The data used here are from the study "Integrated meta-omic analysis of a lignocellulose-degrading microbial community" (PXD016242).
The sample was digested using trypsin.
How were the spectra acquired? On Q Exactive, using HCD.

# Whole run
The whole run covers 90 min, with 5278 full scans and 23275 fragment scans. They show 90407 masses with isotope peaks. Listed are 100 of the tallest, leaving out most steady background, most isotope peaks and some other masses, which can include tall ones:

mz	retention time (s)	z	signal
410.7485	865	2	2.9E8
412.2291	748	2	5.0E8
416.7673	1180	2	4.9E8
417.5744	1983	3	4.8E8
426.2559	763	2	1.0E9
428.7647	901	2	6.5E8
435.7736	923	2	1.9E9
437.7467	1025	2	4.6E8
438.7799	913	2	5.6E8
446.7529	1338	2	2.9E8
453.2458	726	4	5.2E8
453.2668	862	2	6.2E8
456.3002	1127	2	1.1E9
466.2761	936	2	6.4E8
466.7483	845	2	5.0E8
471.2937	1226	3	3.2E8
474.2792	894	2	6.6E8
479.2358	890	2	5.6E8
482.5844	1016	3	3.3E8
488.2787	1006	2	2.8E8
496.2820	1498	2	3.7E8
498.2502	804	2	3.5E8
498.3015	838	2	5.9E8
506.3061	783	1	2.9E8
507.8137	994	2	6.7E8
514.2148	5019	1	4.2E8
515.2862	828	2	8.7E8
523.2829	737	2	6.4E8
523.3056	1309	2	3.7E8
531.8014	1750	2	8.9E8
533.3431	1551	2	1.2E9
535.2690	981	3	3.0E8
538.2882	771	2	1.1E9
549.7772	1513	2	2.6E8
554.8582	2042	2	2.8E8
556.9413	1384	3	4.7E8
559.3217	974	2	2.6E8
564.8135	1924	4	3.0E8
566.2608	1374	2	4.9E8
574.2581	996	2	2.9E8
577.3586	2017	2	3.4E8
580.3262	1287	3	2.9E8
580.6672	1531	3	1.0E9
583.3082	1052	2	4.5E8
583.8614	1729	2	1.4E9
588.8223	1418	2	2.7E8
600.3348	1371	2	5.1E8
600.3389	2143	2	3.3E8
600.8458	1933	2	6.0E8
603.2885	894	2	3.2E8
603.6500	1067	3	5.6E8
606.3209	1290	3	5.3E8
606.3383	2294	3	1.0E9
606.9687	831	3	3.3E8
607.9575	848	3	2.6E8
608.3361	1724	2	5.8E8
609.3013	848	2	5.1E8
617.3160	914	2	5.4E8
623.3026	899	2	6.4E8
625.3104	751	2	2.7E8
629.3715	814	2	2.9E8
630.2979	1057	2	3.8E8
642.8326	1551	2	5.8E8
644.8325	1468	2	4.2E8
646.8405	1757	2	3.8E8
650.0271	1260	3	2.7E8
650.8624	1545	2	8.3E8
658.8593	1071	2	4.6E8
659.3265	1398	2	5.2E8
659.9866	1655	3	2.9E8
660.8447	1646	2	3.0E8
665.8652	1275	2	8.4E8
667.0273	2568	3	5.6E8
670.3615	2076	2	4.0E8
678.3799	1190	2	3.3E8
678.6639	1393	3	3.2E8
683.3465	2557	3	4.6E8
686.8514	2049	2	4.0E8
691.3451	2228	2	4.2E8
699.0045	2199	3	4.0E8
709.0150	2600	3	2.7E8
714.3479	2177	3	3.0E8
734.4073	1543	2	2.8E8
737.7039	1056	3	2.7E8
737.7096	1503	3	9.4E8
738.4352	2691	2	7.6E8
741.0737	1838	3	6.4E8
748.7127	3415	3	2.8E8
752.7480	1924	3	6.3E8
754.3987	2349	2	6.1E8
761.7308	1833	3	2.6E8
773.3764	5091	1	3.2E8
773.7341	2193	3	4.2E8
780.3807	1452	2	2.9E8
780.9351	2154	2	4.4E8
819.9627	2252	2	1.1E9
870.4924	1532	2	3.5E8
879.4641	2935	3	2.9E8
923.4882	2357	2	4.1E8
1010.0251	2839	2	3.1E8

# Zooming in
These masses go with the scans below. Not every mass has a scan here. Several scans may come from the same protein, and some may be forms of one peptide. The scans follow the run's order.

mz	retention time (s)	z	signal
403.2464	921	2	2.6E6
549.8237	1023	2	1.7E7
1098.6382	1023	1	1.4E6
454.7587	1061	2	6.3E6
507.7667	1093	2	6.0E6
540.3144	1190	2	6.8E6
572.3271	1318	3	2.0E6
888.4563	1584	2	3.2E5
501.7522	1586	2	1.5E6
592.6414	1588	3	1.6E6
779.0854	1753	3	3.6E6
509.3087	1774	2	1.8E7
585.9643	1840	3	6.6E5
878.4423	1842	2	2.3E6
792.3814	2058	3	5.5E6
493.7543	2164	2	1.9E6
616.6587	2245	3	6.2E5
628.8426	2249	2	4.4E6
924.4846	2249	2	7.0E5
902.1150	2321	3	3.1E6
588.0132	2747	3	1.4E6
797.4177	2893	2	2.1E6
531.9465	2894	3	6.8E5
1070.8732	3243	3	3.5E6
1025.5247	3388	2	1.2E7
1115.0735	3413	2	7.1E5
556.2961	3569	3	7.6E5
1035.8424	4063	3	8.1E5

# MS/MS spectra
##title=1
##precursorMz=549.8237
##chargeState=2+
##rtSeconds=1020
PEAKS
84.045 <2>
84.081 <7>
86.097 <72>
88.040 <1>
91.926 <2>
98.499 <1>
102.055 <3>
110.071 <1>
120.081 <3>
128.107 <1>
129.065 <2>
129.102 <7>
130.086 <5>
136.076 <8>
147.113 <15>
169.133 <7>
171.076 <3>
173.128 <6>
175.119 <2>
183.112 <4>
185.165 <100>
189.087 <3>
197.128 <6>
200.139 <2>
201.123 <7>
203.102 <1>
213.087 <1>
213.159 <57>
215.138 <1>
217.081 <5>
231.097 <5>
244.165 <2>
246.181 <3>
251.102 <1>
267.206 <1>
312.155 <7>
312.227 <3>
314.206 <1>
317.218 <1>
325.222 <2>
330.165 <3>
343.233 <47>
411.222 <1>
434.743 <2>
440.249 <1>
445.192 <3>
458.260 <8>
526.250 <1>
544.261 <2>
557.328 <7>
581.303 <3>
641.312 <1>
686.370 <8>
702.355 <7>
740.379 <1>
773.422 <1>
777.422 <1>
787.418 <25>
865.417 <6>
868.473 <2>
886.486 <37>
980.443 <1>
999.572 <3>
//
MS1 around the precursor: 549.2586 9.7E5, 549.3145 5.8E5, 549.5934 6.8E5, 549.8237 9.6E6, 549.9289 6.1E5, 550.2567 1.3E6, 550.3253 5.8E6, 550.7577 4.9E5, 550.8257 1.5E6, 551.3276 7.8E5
Match: VIVTEVDPVK
Estimated confidence: very strong, 99%
From: Adenosylhomocysteinase (ahcY, B5Y6W7, Coprothermobacter proteolyticus)
Matched peaks:
185.165: a2+
86.097: L/I immonium
213.159: b2+
343.233: y3+
886.486: y8+
787.418: y7+
147.113: y1+
686.370: y6+
458.260: y4+
557.328: y5+
84.081: K-NH3 immonium
201.123: VT internal
312.155: VDP internal
169.133: PV-CO internal
129.102: y1-H2O+
197.128: PV internal
173.128: VT-CO internal
130.086: y1-NH3+
231.097: TE internal
183.112: VT-H2O internal
330.165: VTE internal
999.572: y9+
312.227: b3+
246.181: y2+
102.055: E immonium
445.192: TEVD internal
84.045: E-H2O immonium
325.222: y3-H2O+
868.473: y8-H2O+
434.743: y8-H2O++
411.222: VDPV internal
213.087: DP internal
203.102: TE-CO internal
440.249: y4-H2O+
314.206: IVT internal
88.040: D immonium

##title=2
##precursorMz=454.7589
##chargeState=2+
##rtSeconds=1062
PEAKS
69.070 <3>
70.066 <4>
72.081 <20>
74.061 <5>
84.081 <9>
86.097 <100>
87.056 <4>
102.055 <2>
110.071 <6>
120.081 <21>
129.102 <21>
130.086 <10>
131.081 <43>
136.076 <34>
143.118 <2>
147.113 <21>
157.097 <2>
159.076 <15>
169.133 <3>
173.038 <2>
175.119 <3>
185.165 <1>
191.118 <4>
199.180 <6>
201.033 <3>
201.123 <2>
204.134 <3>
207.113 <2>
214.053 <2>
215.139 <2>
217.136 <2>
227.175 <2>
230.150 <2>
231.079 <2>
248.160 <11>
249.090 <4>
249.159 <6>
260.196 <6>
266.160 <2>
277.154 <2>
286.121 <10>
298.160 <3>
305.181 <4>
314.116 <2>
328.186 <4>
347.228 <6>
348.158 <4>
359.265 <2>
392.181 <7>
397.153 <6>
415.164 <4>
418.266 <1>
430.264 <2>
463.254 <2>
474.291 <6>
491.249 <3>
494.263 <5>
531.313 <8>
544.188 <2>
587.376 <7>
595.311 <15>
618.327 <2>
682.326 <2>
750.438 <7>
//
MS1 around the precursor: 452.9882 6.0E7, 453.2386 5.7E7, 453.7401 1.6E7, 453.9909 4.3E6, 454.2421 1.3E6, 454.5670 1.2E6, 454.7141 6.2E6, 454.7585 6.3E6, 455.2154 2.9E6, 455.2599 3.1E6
Match: SAYIDVIK
Estimated confidence: very strong, 99%
From: TolC family protein (Cthe_1765, A3DGA7, Acetivibrio thermocellus)
Matched peaks:
86.097: L/I immonium
131.081: a2+
136.076: Y immonium
129.102: y1-H2O+
147.113: y1+
72.081: V immonium
159.076: b2+
130.086: y1-NH3+
84.081: K-NH3 immonium
750.438: y6+
587.376: y5+
392.181: YID internal
474.291: y4+
249.159: YI-CO internal
260.196: y2+
328.186: IDV internal
491.249: YIDV internal
277.154: YI internal
359.265: y3+

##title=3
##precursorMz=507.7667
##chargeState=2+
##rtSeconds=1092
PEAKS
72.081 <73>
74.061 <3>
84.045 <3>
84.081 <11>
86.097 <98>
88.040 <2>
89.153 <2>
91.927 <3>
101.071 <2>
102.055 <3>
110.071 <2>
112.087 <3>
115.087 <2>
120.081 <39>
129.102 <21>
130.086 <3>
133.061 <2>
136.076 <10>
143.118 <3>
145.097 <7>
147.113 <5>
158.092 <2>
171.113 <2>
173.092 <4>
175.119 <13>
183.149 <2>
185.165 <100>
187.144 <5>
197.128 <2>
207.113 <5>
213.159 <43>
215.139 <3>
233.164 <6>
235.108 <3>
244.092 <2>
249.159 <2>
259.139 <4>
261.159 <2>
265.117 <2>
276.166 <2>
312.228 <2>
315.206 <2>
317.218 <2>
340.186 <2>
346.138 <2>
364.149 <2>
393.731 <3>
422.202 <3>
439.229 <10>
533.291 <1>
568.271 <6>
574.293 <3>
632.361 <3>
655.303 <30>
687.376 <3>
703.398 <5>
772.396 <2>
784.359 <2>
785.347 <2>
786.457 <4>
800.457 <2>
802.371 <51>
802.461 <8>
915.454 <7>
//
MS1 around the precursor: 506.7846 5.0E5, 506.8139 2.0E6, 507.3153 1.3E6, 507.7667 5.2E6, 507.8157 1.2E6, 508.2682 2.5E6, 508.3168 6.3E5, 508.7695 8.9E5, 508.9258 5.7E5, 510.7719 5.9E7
Match: VLFSEYTR
Estimated confidence: very strong, 99%
From: TolC family protein (Cthe_1765, A3DGA7, Acetivibrio thermocellus)
Matched peaks:
185.165: a2+
86.097: L/I immonium
72.081: V immonium
802.371: y6+
213.159: b2+
120.081: F immonium
655.303: y5+
175.119: y1+
136.076: Y immonium
439.229: y3+
915.454: y7+
233.164: LF-CO internal
568.271: y4+
207.113: FS-CO internal
259.139: y2-NH3+
74.061: T immonium
102.055: E immonium
235.108: FS internal
84.045: E-H2O immonium
112.087: R-NH3 immonium
422.202: y3-NH3+
346.138: FSE-H2O internal
785.347: y6-NH3+
276.166: y2+
784.359: y6-H2O+
261.159: LF internal
364.149: FSE internal
158.092: y1-NH3+
265.117: YT internal
Looks chimeric with: VIVAVSEGIK (2+), giving y1+ 147.113, b3+ 312.228, y3+ 317.218, y5+ 533.291, y6+ 632.361, y7+ 703.398, y8+ 802.461

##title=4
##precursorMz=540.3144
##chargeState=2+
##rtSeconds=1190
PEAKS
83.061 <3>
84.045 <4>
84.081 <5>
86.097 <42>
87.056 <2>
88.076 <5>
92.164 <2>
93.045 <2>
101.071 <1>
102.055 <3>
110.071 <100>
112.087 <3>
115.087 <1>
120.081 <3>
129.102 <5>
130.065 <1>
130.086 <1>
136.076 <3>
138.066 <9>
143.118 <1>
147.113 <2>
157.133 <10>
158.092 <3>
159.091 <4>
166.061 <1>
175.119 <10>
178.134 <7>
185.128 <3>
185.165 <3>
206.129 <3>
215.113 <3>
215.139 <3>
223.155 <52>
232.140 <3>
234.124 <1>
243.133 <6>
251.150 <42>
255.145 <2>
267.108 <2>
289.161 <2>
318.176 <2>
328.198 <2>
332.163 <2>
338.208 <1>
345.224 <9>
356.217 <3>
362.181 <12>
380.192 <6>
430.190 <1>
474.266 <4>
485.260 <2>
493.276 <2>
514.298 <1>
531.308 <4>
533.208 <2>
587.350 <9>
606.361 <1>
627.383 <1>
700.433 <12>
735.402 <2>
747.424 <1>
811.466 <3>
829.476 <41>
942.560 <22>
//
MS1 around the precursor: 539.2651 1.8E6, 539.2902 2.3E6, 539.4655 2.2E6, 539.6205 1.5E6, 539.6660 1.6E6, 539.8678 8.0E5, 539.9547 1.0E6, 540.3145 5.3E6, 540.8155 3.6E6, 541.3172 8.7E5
Match: HLEILEIGR
Estimated confidence: very strong, 99%
From: TolC family protein (Cthe_1765, A3DGA7, Acetivibrio thermocellus)
Matched peaks:
110.071: H immonium
223.155: a2+
86.097: L/I immonium
251.150: b2+
829.476: y7+
942.560: y8+
700.433: y6+
362.181: b3-H2O+
175.119: y1+
587.350: y5+
345.224: y3+
380.192: b3+
243.133: LE internal
84.045: E-H2O immonium
531.308: precursor-H2O++
474.266: y4+
356.217: LEI internal
215.139: LE-CO internal
811.466: y7-H2O+
158.092: y1-NH3+
232.140: y2+
102.055: E immonium
215.113: y2-NH3+
112.087: R-NH3 immonium
493.276: b4+
485.260: EILE internal
328.198: y3-NH3+
735.402: b6+
338.208: LEI-H2O internal
606.361: b5+

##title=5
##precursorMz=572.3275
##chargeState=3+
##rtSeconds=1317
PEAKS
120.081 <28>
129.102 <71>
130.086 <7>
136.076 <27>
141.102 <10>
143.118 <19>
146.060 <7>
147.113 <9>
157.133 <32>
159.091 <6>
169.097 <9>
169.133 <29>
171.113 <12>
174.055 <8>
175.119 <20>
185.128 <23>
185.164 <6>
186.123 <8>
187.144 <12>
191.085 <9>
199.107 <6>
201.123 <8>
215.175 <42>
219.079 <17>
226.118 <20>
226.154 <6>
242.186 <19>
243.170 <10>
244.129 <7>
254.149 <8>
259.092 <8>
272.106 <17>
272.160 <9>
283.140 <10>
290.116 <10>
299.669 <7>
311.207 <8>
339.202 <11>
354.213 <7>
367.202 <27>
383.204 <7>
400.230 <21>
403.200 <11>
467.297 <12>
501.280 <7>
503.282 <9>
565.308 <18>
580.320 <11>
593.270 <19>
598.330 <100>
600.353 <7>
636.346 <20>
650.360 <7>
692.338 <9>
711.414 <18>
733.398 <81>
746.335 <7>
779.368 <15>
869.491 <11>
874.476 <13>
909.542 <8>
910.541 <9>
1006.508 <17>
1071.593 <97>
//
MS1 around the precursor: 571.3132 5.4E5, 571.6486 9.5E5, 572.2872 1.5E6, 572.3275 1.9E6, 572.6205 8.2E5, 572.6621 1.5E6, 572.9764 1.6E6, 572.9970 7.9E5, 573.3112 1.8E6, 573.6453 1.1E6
Match: IASMLKPGAIPANIYR
Estimated confidence: very strong, 99%
From: Peptidase M24 (Cthe_0541, A3DCU8, Acetivibrio thermocellus)
Matched peaks:
1071.593: y10+
733.398: y6+
157.133: a2+
367.202: y6++
136.076: Y immonium
185.128: b2+
226.118: PGA internal
636.346: y5+
175.119: y1+
565.308: y4+
272.106: ASM-H2O internal
403.200: b4+
339.202: PGAI internal
869.491: b9+
283.140: PAN internal
290.116: ASM internal
272.160: b3+
254.149: b3-H2O+
354.213: KPGA internal
600.353: y11++

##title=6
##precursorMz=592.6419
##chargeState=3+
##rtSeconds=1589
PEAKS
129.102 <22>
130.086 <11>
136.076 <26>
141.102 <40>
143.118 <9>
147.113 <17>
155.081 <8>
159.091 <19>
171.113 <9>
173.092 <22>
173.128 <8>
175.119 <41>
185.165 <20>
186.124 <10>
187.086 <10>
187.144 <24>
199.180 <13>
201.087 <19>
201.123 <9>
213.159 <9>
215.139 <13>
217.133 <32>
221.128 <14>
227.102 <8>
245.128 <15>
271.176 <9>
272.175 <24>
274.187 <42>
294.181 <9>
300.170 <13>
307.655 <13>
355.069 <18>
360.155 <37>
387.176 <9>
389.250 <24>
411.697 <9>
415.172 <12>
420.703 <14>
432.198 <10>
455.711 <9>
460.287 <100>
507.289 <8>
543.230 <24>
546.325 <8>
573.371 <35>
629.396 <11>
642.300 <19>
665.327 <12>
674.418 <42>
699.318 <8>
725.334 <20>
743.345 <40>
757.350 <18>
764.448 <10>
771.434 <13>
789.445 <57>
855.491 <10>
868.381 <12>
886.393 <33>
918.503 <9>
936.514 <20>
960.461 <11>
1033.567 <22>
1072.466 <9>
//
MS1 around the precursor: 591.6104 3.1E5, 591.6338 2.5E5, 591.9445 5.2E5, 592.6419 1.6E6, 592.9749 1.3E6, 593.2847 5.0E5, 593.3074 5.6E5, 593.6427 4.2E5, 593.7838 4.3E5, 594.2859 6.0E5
Match: GGYHQVTPFDTLATLR
Estimated confidence: very strong, 99%
From: Glutamine synthetase, glutamate--ammonia ligase (glnA, B5Y9Y6, Coprothermobacter proteolyticus)
Matched peaks:
460.287: y4+
789.445: y7+
674.418: y6+
175.119: y1+
743.345: b7+
360.155: PFD internal
573.371: y5+
217.133: PF-CO internal
136.076: Y immonium
543.230: b5+
187.144: TL-CO internal
389.250: y3+
1033.567: y9+
173.092: AT internal
725.334: b7-H2O+
936.514: y8+
642.300: b6+
245.128: PF internal
420.703: b8++
215.139: TL internal
771.434: y7-H2O+
415.172: b4+
186.124: y3-H2O++
411.697: b8-H2O++
271.176: y2-NH3+
201.123: VT internal
387.176: a4+
918.503: y8-H2O+
173.128: VT-CO internal
155.081: AT-H2O internal

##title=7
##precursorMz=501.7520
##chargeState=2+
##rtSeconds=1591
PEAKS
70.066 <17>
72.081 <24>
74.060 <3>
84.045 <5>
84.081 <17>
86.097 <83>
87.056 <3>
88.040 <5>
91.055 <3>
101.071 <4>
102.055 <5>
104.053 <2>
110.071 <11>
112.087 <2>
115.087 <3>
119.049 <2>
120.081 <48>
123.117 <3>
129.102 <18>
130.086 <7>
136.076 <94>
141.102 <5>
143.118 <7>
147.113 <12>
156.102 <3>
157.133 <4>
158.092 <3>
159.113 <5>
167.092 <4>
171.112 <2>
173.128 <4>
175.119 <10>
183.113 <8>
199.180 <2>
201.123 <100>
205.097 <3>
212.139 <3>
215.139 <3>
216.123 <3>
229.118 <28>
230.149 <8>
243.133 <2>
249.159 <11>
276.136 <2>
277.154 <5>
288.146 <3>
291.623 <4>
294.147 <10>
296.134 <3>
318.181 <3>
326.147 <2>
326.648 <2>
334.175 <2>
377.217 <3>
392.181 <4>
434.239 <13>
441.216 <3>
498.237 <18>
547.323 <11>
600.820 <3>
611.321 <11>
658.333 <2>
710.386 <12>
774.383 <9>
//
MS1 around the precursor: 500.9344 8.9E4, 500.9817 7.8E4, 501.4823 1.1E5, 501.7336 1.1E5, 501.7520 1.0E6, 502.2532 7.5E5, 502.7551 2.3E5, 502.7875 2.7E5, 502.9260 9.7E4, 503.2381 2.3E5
Match: DLYLGFM[Oxidation]K
Estimated confidence: very strong, 99%
From: TolC family protein (Cthe_1765, A3DGA7, Acetivibrio thermocellus)
Matched peaks:
201.123: a2+
136.076: Y immonium
86.097: L/I immonium
120.081: F immonium
229.118: b2+
129.102: y1-H2O+
498.237: y4+
84.081: K-NH3 immonium
434.239: y4-CH4SO+
710.386: y6-CH4SO+
147.113: y1+
547.323: y5-CH4SO+
249.159: LY-CO internal
611.321: y5+
294.147: y2+
774.383: y6+
230.149: y2-CH4SO+
130.086: y1-NH3+
143.118: LG-CO internal
88.040: a1+
277.154: LY internal
392.181: b3+
377.217: y3-CH4SO+
318.181: LGF internal
205.097: GF internal
441.216: y3+
334.175: YLG internal
171.112: LG internal
276.136: y2-H2O+
104.053: M immonium

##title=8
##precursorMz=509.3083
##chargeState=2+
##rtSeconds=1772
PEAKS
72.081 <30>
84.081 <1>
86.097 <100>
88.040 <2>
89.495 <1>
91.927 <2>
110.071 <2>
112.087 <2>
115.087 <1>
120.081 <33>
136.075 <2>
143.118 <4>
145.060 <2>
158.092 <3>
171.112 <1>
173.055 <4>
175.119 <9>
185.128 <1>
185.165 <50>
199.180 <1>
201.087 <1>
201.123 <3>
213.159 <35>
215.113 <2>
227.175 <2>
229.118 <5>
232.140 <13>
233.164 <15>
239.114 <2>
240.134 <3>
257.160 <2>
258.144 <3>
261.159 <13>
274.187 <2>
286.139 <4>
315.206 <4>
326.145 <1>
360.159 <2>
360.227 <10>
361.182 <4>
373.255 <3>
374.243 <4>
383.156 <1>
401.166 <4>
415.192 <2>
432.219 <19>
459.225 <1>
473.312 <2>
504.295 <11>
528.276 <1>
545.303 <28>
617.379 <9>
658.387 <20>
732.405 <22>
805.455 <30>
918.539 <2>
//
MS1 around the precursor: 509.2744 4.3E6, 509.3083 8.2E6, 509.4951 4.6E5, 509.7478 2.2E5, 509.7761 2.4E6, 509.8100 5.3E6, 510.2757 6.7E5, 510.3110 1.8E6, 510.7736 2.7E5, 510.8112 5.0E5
Match: VLFLIAEGR
Estimated confidence: very strong, 99%
From: Adenosylhomocysteinase (ahcY, B5Y6W7, Coprothermobacter proteolyticus)
Matched peaks:
86.097: L/I immonium
185.165: a2+
213.159: b2+
120.081: F immonium
805.455: y7+
72.081: V immonium
545.303: y5+
658.387: y6+
432.219: y4+
233.164: LF-CO internal
261.159: LF internal
232.140: y2+
360.227: b3+
175.119: y1+
361.182: y3+
374.243: LFL internal
158.092: y1-NH3+
215.113: y2-NH3+
112.087: R-NH3 immonium
918.539: y8+
415.192: y4-NH3+
227.175: LI internal
473.312: b4+
185.128: IA internal
199.180: LI-CO internal
528.276: y5-NH3+
201.087: AE internal
Looks chimeric with: DGIDIMVVR (2+), giving b2+ 173.055, y2+ 274.187, b3+ 286.139, y3+ 373.255, b4+ 401.166, y4+ 504.295, y5+ 617.379, y6+ 732.405

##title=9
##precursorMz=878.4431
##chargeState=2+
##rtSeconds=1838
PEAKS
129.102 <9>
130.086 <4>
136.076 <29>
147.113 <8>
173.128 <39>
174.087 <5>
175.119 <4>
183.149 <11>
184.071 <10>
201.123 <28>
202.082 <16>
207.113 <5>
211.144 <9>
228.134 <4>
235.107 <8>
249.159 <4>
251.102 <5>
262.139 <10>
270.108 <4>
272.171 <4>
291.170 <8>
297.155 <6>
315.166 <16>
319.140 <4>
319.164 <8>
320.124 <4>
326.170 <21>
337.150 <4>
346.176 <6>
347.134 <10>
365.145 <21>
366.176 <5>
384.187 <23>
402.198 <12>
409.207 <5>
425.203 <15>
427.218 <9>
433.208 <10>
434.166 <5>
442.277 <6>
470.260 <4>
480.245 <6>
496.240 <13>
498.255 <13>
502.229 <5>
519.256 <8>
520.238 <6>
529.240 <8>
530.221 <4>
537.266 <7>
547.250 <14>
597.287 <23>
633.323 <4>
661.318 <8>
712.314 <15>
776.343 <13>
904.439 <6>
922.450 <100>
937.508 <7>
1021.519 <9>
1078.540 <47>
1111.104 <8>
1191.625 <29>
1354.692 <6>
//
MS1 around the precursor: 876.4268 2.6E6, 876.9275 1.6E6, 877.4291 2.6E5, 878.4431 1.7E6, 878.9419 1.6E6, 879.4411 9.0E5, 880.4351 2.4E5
Match: SINSYIGVPIDTAYDK
Estimated confidence: very strong, 99%
From: TolC family protein (Cthe_1765, A3DGA7, Acetivibrio thermocellus)
Matched peaks:
922.450: y8+
1078.540: y10+
173.128: a2+
136.076: Y immonium
1191.625: y11+
201.123: b2+
597.287: y5+
384.187: b4-H2O+
326.170: PID internal
365.145: NSY internal
202.082: NS internal
315.166: b3+
425.203: y3+
712.314: y6+
547.250: b5-H2O+
498.255: PIDTA internal
496.240: y4+
402.198: b4+
183.149: PI-CO internal
347.134: NSY-H2O internal
184.071: NS-H2O internal
262.139: y2+
1021.519: y9+
129.102: y1-H2O+
211.144: PI internal
427.218: PIDT internal
147.113: y1+
661.318: b6-NH3+
235.107: AY internal
1354.692: y12+
904.439: y8-H2O+
297.155: b3-H2O+
207.113: AY-CO internal
251.102: SY internal
174.087: NS-CO internal
130.086: y1-NH3+
228.134: IN internal

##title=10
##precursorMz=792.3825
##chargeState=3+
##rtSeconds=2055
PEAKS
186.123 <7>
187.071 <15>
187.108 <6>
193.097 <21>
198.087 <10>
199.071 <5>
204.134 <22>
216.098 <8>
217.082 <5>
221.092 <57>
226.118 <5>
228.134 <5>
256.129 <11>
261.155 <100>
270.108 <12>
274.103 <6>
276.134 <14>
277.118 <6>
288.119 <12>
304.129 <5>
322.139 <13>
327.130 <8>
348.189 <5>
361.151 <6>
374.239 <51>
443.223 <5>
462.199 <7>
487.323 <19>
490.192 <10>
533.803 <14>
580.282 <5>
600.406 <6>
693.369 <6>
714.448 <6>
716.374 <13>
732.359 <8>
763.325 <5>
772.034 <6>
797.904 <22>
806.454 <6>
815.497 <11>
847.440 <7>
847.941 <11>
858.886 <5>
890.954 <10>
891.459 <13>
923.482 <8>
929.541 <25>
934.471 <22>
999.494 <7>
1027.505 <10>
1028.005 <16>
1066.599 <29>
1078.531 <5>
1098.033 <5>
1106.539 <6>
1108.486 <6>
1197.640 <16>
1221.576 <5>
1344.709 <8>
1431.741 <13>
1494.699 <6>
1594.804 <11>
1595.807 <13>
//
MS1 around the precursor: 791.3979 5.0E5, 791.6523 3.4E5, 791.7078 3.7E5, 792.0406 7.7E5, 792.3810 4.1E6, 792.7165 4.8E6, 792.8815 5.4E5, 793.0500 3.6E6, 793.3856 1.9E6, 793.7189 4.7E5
Match: YGTGESSVYSFMHNTNLLIGGK
Estimated confidence: very strong, 99%
From: Adenosylhomocysteinase (ahcY, B5Y6W7, Coprothermobacter proteolyticus)
Matched peaks:
261.155: y3+
221.092: b2+
374.239: y4+
1066.599: y10+
929.541: y9+
797.904: y14++
204.134: y2+
934.471: y17++
193.097: a2+
487.323: y5+
1028.005: y19++ isotope
1197.640: y11+
187.071: GE internal
533.803: y10++
716.374: y13++
322.139: b3+
1431.741: y13+
891.459: y16++ isotope
1595.807: y14+ isotope
270.108: TGE-H2O internal
288.119: TGE internal
1594.804: y14+
815.497: y8+
847.941: y15++ isotope
1027.505: y19++
198.087: NT-H2O internal
890.954: y16++
490.192: b5-H2O+
1344.709: y12+
216.098: NT internal
847.440: y15++
186.123: y2-H2O+
361.151: b4-H2O+
714.448: y7+
274.103: GES internal
1106.539: y21++
600.406: y6+
187.108: y2-NH3+
1098.033: y21-NH3++
763.325: b8-H2O+
228.134: NL internal
443.223: NTNL internal
304.129: b3-H2O+
217.082: ES internal
199.071: ES-H2O internal

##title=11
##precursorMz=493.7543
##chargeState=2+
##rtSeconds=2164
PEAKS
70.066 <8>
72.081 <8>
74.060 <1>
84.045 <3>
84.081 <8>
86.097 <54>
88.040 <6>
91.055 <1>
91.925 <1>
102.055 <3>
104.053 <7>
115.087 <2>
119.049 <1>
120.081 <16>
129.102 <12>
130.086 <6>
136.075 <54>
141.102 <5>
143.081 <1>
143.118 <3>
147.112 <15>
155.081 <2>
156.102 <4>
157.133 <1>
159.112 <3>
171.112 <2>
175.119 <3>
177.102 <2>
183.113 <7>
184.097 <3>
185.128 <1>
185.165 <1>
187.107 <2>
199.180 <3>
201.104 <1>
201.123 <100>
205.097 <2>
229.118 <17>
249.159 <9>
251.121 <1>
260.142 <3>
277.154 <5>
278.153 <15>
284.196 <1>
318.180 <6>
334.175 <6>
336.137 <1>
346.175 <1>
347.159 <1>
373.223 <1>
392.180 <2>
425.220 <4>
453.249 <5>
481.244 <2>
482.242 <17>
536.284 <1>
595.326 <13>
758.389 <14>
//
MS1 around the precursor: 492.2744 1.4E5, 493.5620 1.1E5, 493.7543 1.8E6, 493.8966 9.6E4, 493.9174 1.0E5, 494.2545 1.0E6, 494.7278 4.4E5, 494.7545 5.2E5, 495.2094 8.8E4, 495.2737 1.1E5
Against scan 7, this peptide measures about 16.00 Da lighter. Recurring here: scan 7's b2+, b3+ and y1+. Moved by the same mass: scan 7's y2+ to 278.153, y3+ to 425.220, y4+ to 482.242, y5+ to 595.326, y6+ to 758.389.
Match: DLYLGFMK
Estimated confidence: very strong, 99%
From: TolC family protein (Cthe_1765, A3DGA7, Acetivibrio thermocellus)
Matched peaks:
201.123: a2+
86.097: L/I immonium
136.075: Y immonium
229.118: b2+
482.242: y4+
120.081: F immonium
278.153: y2+
147.112: y1+
758.389: y6+
595.326: y5+
129.102: y1-H2O+
249.159: LY-CO internal
84.081: K-NH3 immonium
104.053: M immonium
130.086: y1-NH3+
334.175: YLG internal
318.180: LGF internal
88.040: a1+
277.154: LY internal
425.220: y3+
143.118: LG-CO internal
260.142: y2-H2O+
205.097: GF internal
177.102: GF-CO internal
171.112: LG internal
481.244: YLGF internal
392.180: b3+
336.137: GFM internal

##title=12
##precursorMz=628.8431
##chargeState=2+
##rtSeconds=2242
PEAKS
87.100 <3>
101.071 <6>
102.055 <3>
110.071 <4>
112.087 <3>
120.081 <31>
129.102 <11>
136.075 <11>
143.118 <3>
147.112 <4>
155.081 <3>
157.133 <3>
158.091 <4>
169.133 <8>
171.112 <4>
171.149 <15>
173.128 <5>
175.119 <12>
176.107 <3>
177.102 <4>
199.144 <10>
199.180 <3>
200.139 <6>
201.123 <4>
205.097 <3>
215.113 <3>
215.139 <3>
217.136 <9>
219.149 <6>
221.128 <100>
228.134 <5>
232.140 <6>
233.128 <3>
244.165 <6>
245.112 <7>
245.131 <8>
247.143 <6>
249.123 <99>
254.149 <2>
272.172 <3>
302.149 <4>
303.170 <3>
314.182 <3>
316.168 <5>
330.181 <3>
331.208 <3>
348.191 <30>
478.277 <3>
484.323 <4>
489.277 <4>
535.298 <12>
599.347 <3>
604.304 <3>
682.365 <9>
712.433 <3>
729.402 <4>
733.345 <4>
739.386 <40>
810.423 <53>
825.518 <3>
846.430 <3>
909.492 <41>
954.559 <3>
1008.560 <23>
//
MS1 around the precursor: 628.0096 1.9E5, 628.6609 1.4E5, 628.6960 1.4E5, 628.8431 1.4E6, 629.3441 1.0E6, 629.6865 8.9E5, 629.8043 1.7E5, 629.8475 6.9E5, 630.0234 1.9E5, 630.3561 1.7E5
Match: TFVVAGFGFVGR
Estimated confidence: very strong, 99%
From: Adenosylhomocysteinase (ahcY, B5Y6W7, Coprothermobacter proteolyticus)
Matched peaks:
221.128: a2+
249.123: b2+
810.423: y8+
909.492: y9+
739.386: y7+
120.081: F immonium
348.191: b3+
1008.560: y10+
171.149: VV-CO internal
175.119: y1+
535.298: y5+
199.144: VV internal
682.365: y6+
232.140: y2+
219.149: FV-CO internal
247.143: FV internal
228.134: VAG internal
177.102: GF-CO internal
171.112: VA internal
158.091: y1-NH3+
331.208: y3+
143.118: VA-CO internal
112.087: R-NH3 immonium
330.181: b3-H2O+
478.277: y4+
314.182: y3-NH3+
215.113: y2-NH3+
205.097: GF internal

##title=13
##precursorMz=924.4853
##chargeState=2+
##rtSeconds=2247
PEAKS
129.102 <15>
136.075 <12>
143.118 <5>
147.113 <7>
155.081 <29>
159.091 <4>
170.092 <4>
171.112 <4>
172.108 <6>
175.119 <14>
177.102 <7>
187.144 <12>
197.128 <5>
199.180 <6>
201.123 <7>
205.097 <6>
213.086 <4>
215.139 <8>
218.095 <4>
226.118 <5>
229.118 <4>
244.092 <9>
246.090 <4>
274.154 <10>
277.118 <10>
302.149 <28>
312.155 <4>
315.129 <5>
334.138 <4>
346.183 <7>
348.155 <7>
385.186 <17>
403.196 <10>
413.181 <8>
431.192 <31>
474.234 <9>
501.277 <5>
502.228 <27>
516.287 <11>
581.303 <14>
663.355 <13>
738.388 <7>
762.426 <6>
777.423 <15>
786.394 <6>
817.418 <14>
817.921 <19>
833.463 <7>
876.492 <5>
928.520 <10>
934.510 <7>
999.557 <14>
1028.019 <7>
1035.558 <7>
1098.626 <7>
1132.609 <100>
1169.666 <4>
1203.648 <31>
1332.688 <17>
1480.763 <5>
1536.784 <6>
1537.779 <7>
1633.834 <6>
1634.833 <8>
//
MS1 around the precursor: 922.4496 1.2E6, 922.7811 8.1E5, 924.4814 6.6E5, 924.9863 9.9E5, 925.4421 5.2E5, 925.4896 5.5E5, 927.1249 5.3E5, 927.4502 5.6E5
Match: LTPGFEAPTTAVFGLGNR
Estimated confidence: very strong, 99%
From: Glutamine synthetase, glutamate--ammonia ligase (glnA, B5Y9Y6, Coprothermobacter proteolyticus)
Matched peaks:
1132.609: y11+
1203.648: y12+
431.192: PGFE internal
302.149: PGF internal
502.228: PGFEA internal
817.921: y16++ isotope
1332.688: b13+
175.119: y1+
817.418: y16++
663.355: y6+
187.144: a2+
516.287: b5+
403.196: TPGF internal
215.139: b2+
1634.833: y16+ isotope
934.510: y9+
348.155: FEA internal
346.183: y3+
1537.779: y15+ isotope
833.463: y8+
1035.558: y10+
1633.834: y16+
762.426: y7+
1536.784: y15+
197.128: b2-H2O+
334.138: GFE internal

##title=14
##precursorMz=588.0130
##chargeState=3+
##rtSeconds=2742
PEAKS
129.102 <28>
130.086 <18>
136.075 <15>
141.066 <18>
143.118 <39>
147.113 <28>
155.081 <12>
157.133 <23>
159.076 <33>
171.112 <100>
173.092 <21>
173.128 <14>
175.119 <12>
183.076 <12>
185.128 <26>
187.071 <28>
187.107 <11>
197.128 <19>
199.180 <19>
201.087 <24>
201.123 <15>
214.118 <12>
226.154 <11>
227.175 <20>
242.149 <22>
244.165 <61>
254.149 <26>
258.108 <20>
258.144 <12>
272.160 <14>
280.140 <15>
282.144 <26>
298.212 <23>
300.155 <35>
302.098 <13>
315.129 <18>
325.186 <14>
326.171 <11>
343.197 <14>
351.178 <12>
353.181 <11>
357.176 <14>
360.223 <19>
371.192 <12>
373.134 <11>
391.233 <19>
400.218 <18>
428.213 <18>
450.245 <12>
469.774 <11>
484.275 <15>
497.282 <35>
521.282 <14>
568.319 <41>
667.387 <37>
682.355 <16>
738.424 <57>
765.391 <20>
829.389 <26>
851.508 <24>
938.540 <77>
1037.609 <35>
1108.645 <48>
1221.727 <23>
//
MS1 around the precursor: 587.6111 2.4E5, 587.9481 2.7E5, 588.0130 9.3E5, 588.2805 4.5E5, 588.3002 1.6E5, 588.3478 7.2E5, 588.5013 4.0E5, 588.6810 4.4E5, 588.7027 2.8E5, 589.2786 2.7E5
Match: unknown

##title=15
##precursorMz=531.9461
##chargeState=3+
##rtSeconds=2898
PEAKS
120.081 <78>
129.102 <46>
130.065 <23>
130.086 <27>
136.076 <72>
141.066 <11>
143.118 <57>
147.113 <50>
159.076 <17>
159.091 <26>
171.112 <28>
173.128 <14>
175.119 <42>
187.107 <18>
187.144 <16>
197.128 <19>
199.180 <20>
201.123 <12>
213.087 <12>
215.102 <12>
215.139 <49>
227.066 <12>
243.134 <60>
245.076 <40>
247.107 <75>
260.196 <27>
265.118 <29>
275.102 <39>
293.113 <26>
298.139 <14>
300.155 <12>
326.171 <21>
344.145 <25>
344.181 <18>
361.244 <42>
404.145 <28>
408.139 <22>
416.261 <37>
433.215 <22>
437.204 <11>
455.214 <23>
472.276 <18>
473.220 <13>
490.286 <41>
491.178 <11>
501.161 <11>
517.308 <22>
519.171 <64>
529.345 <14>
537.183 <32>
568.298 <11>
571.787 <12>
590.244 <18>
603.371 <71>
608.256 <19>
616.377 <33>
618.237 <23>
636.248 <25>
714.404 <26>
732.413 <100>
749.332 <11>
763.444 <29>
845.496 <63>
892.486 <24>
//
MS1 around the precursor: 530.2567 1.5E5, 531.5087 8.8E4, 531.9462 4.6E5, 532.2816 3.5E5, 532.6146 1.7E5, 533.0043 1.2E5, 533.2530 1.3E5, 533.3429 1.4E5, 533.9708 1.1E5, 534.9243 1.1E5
Match: EYEDVLLEIETLK
Estimated confidence: very strong, 99%
From: TolC family protein (Cthe_1765, A3DGA7, Acetivibrio thermocellus)
Matched peaks:
732.413: y6+
136.076: Y immonium
603.371: y5+
519.171: b4-H2O+
845.496: y7+
243.134: LE internal
147.113: y1+
215.139: TL internal
129.102: y1-H2O+
361.244: y3+
490.286: y4+
245.076: ED internal
275.102: b2-H2O+
537.183: b4+
265.118: a2+
404.145: b3-H2O+
130.086: y1-NH3+
260.196: y2+
714.404: y6-H2O+
293.113: b2+
344.145: EDV internal
636.248: b5+
618.237: b5-H2O+
408.139: YED internal
326.171: IET-H2O internal
197.128: TL-H2O internal
608.256: a5+
344.181: IET internal
187.107: DV-CO internal
472.276: y4-H2O+
187.144: TL-CO internal
473.220: EIET internal
227.066: ED-H2O internal
215.102: DV internal
749.332: b6+

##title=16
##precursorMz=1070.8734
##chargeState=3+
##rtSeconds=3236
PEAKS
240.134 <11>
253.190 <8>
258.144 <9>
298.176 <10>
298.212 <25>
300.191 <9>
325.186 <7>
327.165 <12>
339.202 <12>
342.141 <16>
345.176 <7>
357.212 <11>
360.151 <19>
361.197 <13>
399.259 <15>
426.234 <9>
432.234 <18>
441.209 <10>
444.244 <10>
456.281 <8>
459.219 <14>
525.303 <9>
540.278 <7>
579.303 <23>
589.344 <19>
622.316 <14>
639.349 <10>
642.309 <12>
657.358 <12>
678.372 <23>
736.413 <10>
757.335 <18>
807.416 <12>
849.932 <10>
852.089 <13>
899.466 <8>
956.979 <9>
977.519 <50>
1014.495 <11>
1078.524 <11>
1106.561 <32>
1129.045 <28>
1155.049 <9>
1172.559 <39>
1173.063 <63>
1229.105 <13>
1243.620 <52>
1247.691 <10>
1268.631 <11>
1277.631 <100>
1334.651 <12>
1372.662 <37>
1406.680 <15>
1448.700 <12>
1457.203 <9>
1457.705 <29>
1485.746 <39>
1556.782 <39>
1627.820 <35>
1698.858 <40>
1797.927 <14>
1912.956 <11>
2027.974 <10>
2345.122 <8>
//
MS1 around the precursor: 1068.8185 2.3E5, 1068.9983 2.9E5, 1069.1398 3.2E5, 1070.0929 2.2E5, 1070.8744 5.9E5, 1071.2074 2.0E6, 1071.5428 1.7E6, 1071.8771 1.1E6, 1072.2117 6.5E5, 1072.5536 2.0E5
Match: VVVTGSNPLSTQDDVAAALEHEGLEVFAWR
Estimated confidence: very strong, 99%
From: Adenosylhomocysteinase (ahcY, B5Y6W7, Coprothermobacter proteolyticus)
Matched peaks:
1277.631: y23++
1173.063: y21++ isotope
1243.620: y10+
977.519: y8+
1698.858: y15+
1172.559: y21++
1485.746: y12+
1556.782: y13+
1372.662: y11+
1627.820: y14+
1106.561: y9+
1457.705: y27++ isotope
1129.045: y20++
298.212: b3+
579.303: y4+
678.372: y5+
360.151: TGSN internal
432.234: y3+
399.259: b4+
1406.680: y26++
622.316: y10++
1797.927: y16+
1229.105: y22++
361.197: y2+
642.309: PLSTQD internal
1334.651: y24++
657.358: b7+
807.416: y6+
1448.700: y27-NH3++
1078.524: y19++
1912.956: y17+
1014.495: y18++
1268.631: y23-H2O++
240.134: VTG-H2O internal
357.212: VVTG internal
639.349: b7-H2O+
2027.974: y18+
298.176: PLS internal
849.932: y15++
956.979: y17++
1457.203: y27++
300.191: VVT internal
258.144: VTG internal
525.303: b6-H2O+
899.466: y16++
456.281: b5+
325.186: NPL internal
345.176: VTGS internal

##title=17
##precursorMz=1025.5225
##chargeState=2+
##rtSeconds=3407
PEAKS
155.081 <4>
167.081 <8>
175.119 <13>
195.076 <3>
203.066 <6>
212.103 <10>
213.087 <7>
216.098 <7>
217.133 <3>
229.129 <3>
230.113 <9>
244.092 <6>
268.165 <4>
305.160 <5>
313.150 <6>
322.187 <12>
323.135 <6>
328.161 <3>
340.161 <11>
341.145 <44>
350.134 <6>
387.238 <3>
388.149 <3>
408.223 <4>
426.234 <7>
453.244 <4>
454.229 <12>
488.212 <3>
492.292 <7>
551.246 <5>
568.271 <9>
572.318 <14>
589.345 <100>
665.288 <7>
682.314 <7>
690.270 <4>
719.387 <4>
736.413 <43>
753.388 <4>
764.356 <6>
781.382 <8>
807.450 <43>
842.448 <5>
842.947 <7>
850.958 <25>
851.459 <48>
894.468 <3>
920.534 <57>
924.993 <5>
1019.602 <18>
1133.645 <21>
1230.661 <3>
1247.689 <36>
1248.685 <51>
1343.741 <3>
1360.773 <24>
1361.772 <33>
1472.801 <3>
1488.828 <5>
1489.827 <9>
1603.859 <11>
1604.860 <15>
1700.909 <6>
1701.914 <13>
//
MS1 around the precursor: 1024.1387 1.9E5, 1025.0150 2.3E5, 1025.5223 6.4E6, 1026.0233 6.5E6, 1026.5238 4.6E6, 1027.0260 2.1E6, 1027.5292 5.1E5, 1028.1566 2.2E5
Match: no reliable match

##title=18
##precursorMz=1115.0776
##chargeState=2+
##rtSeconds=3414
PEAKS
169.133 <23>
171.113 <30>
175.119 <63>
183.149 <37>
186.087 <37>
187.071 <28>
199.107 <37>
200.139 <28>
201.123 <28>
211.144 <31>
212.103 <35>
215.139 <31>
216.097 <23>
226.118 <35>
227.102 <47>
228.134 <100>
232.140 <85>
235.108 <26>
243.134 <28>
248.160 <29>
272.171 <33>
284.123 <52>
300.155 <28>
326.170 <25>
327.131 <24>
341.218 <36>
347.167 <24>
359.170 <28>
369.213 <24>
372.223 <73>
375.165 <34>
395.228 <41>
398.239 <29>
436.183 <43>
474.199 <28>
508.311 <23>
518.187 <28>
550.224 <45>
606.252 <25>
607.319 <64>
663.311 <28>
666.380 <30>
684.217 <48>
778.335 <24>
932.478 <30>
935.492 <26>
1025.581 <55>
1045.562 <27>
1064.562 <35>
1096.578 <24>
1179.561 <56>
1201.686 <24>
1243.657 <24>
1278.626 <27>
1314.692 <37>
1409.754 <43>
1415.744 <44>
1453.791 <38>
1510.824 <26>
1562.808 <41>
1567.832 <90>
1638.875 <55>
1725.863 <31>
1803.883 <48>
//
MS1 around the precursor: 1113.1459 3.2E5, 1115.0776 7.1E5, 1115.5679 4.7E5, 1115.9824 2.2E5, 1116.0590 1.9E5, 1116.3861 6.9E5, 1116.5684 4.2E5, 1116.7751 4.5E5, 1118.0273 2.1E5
Match: INIYYFTGTMPEGMLLIPR
Estimated confidence: very strong, 99%
From: Peptidase M24 (Cthe_0541, A3DCU8, Acetivibrio thermocellus)
Matched peaks:
228.134: b2+
175.119: y1+
1025.581: y9+
1415.744: y13+
1562.808: y14+
1314.692: y12+
341.218: b3+
272.171: y2+
1725.863: y15+
200.139: a2+

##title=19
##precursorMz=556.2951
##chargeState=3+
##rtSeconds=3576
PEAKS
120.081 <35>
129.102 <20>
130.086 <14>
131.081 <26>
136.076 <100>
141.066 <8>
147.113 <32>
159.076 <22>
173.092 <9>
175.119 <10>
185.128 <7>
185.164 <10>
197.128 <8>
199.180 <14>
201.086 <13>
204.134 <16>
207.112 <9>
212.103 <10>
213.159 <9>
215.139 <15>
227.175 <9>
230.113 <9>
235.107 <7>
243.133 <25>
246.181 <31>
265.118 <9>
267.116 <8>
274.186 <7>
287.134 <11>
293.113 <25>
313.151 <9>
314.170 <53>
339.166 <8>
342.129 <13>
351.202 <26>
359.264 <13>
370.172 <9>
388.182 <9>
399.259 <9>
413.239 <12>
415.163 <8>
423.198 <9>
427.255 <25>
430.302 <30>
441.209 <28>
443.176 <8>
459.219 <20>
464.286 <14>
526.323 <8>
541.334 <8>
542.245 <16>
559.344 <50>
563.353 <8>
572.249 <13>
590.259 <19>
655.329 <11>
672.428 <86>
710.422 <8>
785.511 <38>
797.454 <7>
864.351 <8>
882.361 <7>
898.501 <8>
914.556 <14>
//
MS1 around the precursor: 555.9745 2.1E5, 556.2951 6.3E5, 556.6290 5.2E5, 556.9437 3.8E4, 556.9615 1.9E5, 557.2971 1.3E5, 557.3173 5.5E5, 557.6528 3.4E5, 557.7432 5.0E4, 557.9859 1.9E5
Match: SAQTAMYEILEALVK
Estimated confidence: very strong, 99%
From: Isoleucine--tRNA ligase (ileS, A3DDJ3, Acetivibrio thermocellus)
Matched peaks:
136.076: Y immonium
672.428: y6+
314.170: LEA internal
559.344: y5+
785.511: y7+
147.113: y1+
246.181: y2+
430.302: y4+
441.209: b5-H2O+
131.081: a2+
427.255: ILEA internal
243.133: EI internal
293.113: YE internal
159.076: b2+
129.102: y1-H2O+
459.219: b5+
590.259: b6+
215.139: EI-CO internal
130.086: y1-NH3+
914.556: y8+
199.180: IL-CO internal
359.264: y3+
572.249: b6-H2O+
201.086: EA internal
413.239: EALV internal
287.134: b3+
212.103: QT-H2O internal
185.164: LV-CO internal
370.172: b4-H2O+
173.092: TA internal
227.175: IL internal
265.118: YE-CO internal
213.159: LV internal
388.182: b4+
230.113: QT internal
864.351: b8-H2O+
541.334: y5-H2O+
141.066: b2-H2O+
185.128: AL internal
882.361: b8+

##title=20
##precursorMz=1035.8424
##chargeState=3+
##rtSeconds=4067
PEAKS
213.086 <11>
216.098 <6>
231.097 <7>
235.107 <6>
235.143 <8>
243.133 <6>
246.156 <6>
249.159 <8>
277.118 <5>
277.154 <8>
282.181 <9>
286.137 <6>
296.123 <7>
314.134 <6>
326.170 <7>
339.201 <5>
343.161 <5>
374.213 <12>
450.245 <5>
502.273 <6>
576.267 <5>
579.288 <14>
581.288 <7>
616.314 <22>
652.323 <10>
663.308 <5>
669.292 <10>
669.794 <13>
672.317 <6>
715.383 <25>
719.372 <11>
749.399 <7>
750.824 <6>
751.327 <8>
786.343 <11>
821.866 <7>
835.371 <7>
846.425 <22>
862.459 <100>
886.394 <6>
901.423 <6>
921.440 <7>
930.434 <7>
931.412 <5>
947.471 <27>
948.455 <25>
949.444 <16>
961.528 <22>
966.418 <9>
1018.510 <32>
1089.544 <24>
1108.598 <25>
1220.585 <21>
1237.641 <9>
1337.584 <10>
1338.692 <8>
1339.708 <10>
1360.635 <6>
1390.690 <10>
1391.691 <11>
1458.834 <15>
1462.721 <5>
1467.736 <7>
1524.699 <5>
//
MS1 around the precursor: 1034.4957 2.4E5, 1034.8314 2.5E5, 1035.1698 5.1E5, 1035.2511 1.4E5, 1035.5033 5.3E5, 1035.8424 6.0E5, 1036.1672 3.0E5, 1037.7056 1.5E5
Match: DAVGSYQNLPDTVYLETEFVPIAMFQR via the M+2 peak
Estimated confidence: very strong, 99%
From: Peptidase M24 (Cthe_0541, A3DCU8, Acetivibrio thermocellus)
Matched peaks:
862.459: y7+
1108.598: y9+
948.455: b9+
961.528: y8+
652.323: y5+
282.181: PIA internal
1237.641: y10+
1338.692: y11+
930.434: b9-H2O+
296.123: PDT-H2O internal
1467.736: y12+
326.170: LPD internal
581.288: y4+
314.134: PDT internal
286.137: b3+
1360.635: b13+
450.245: y3+
576.267: PDTVY internal
343.161: b4+
931.412: b9-NH3+

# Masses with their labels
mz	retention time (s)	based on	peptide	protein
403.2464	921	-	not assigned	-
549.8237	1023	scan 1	VIVTEVDPVK	ahcY
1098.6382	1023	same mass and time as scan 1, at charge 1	VIVTEVDPVK	ahcY
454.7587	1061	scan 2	SAYIDVIK	TolC family protein (A3DGA7)
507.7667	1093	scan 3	VLFSEYTR	TolC family protein (A3DGA7)
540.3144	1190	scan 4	HLEILEIGR	TolC family protein (A3DGA7)
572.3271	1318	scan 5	IASMLKPGAIPANIYR	Peptidase M24 (A3DCU8)
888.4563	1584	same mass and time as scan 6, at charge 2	GGYHQVTPFDTLATLR	glnA
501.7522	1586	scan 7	DLYLGFM[Oxidation]K	TolC family protein (A3DGA7)
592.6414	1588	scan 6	GGYHQVTPFDTLATLR	glnA
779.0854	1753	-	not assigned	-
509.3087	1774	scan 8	VLFLIAEGR	ahcY
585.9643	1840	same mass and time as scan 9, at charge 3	SINSYIGVPIDTAYDK	TolC family protein (A3DGA7)
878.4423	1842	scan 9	SINSYIGVPIDTAYDK	TolC family protein (A3DGA7)
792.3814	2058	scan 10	YGTGESSVYSFMHNTNLLIGGK	ahcY
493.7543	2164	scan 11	DLYLGFMK	TolC family protein (A3DGA7)
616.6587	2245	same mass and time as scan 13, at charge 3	LTPGFEAPTTAVFGLGNR	glnA
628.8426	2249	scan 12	TFVVAGFGFVGR	ahcY
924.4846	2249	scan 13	LTPGFEAPTTAVFGLGNR	glnA
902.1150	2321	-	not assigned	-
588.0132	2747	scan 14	not assigned	-
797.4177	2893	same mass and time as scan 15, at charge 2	EYEDVLLEIETLK	TolC family protein (A3DGA7)
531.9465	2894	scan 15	EYEDVLLEIETLK	TolC family protein (A3DGA7)
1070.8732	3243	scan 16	VVVTGSNPLSTQDDVAAALEHEGLEVFAWR	ahcY
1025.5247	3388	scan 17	not assigned	-
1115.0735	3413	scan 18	INIYYFTGTMPEGMLLIPR	Peptidase M24 (A3DCU8)
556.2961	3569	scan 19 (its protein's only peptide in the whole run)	SAQTAMYEILEALVK	ileS (rests on one peptide)
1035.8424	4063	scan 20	DAVGSYQNLPDTVYLETEFVPIAMFQR via the M+2 peak	Peptidase M24 (A3DCU8)

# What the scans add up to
- Scans 1, 8, 10, 12 and 16: 5 peptides of Adenosylhomocysteinase (ahcY, B5Y6W7, Coprothermobacter proteolyticus). These scans cover residues 69-98, 185-218, 231-240 and 327-335 of its 412 residues.
- Scans 2, 3, 4, 7, 9, 11 and 15: 6 peptides of TolC family protein (Cthe_1765, A3DGA7, Acetivibrio thermocellus). These scans cover residues 128-135, 198-221, 255-263, 274-286 and 302-309 of its 383 residues.
- Scans 5, 18 and 20: 3 peptides of Peptidase M24 (Cthe_0541, A3DCU8, Acetivibrio thermocellus). These scans cover residues 37-55, 87-113 and 288-303 of its 397 residues.
- Scans 6 and 13: 2 peptides of Glutamine synthetase, glutamate--ammonia ligase (glnA, B5Y9Y6, Coprothermobacter proteolyticus). These scans cover residues 170-185 and 314-331 of its 456 residues.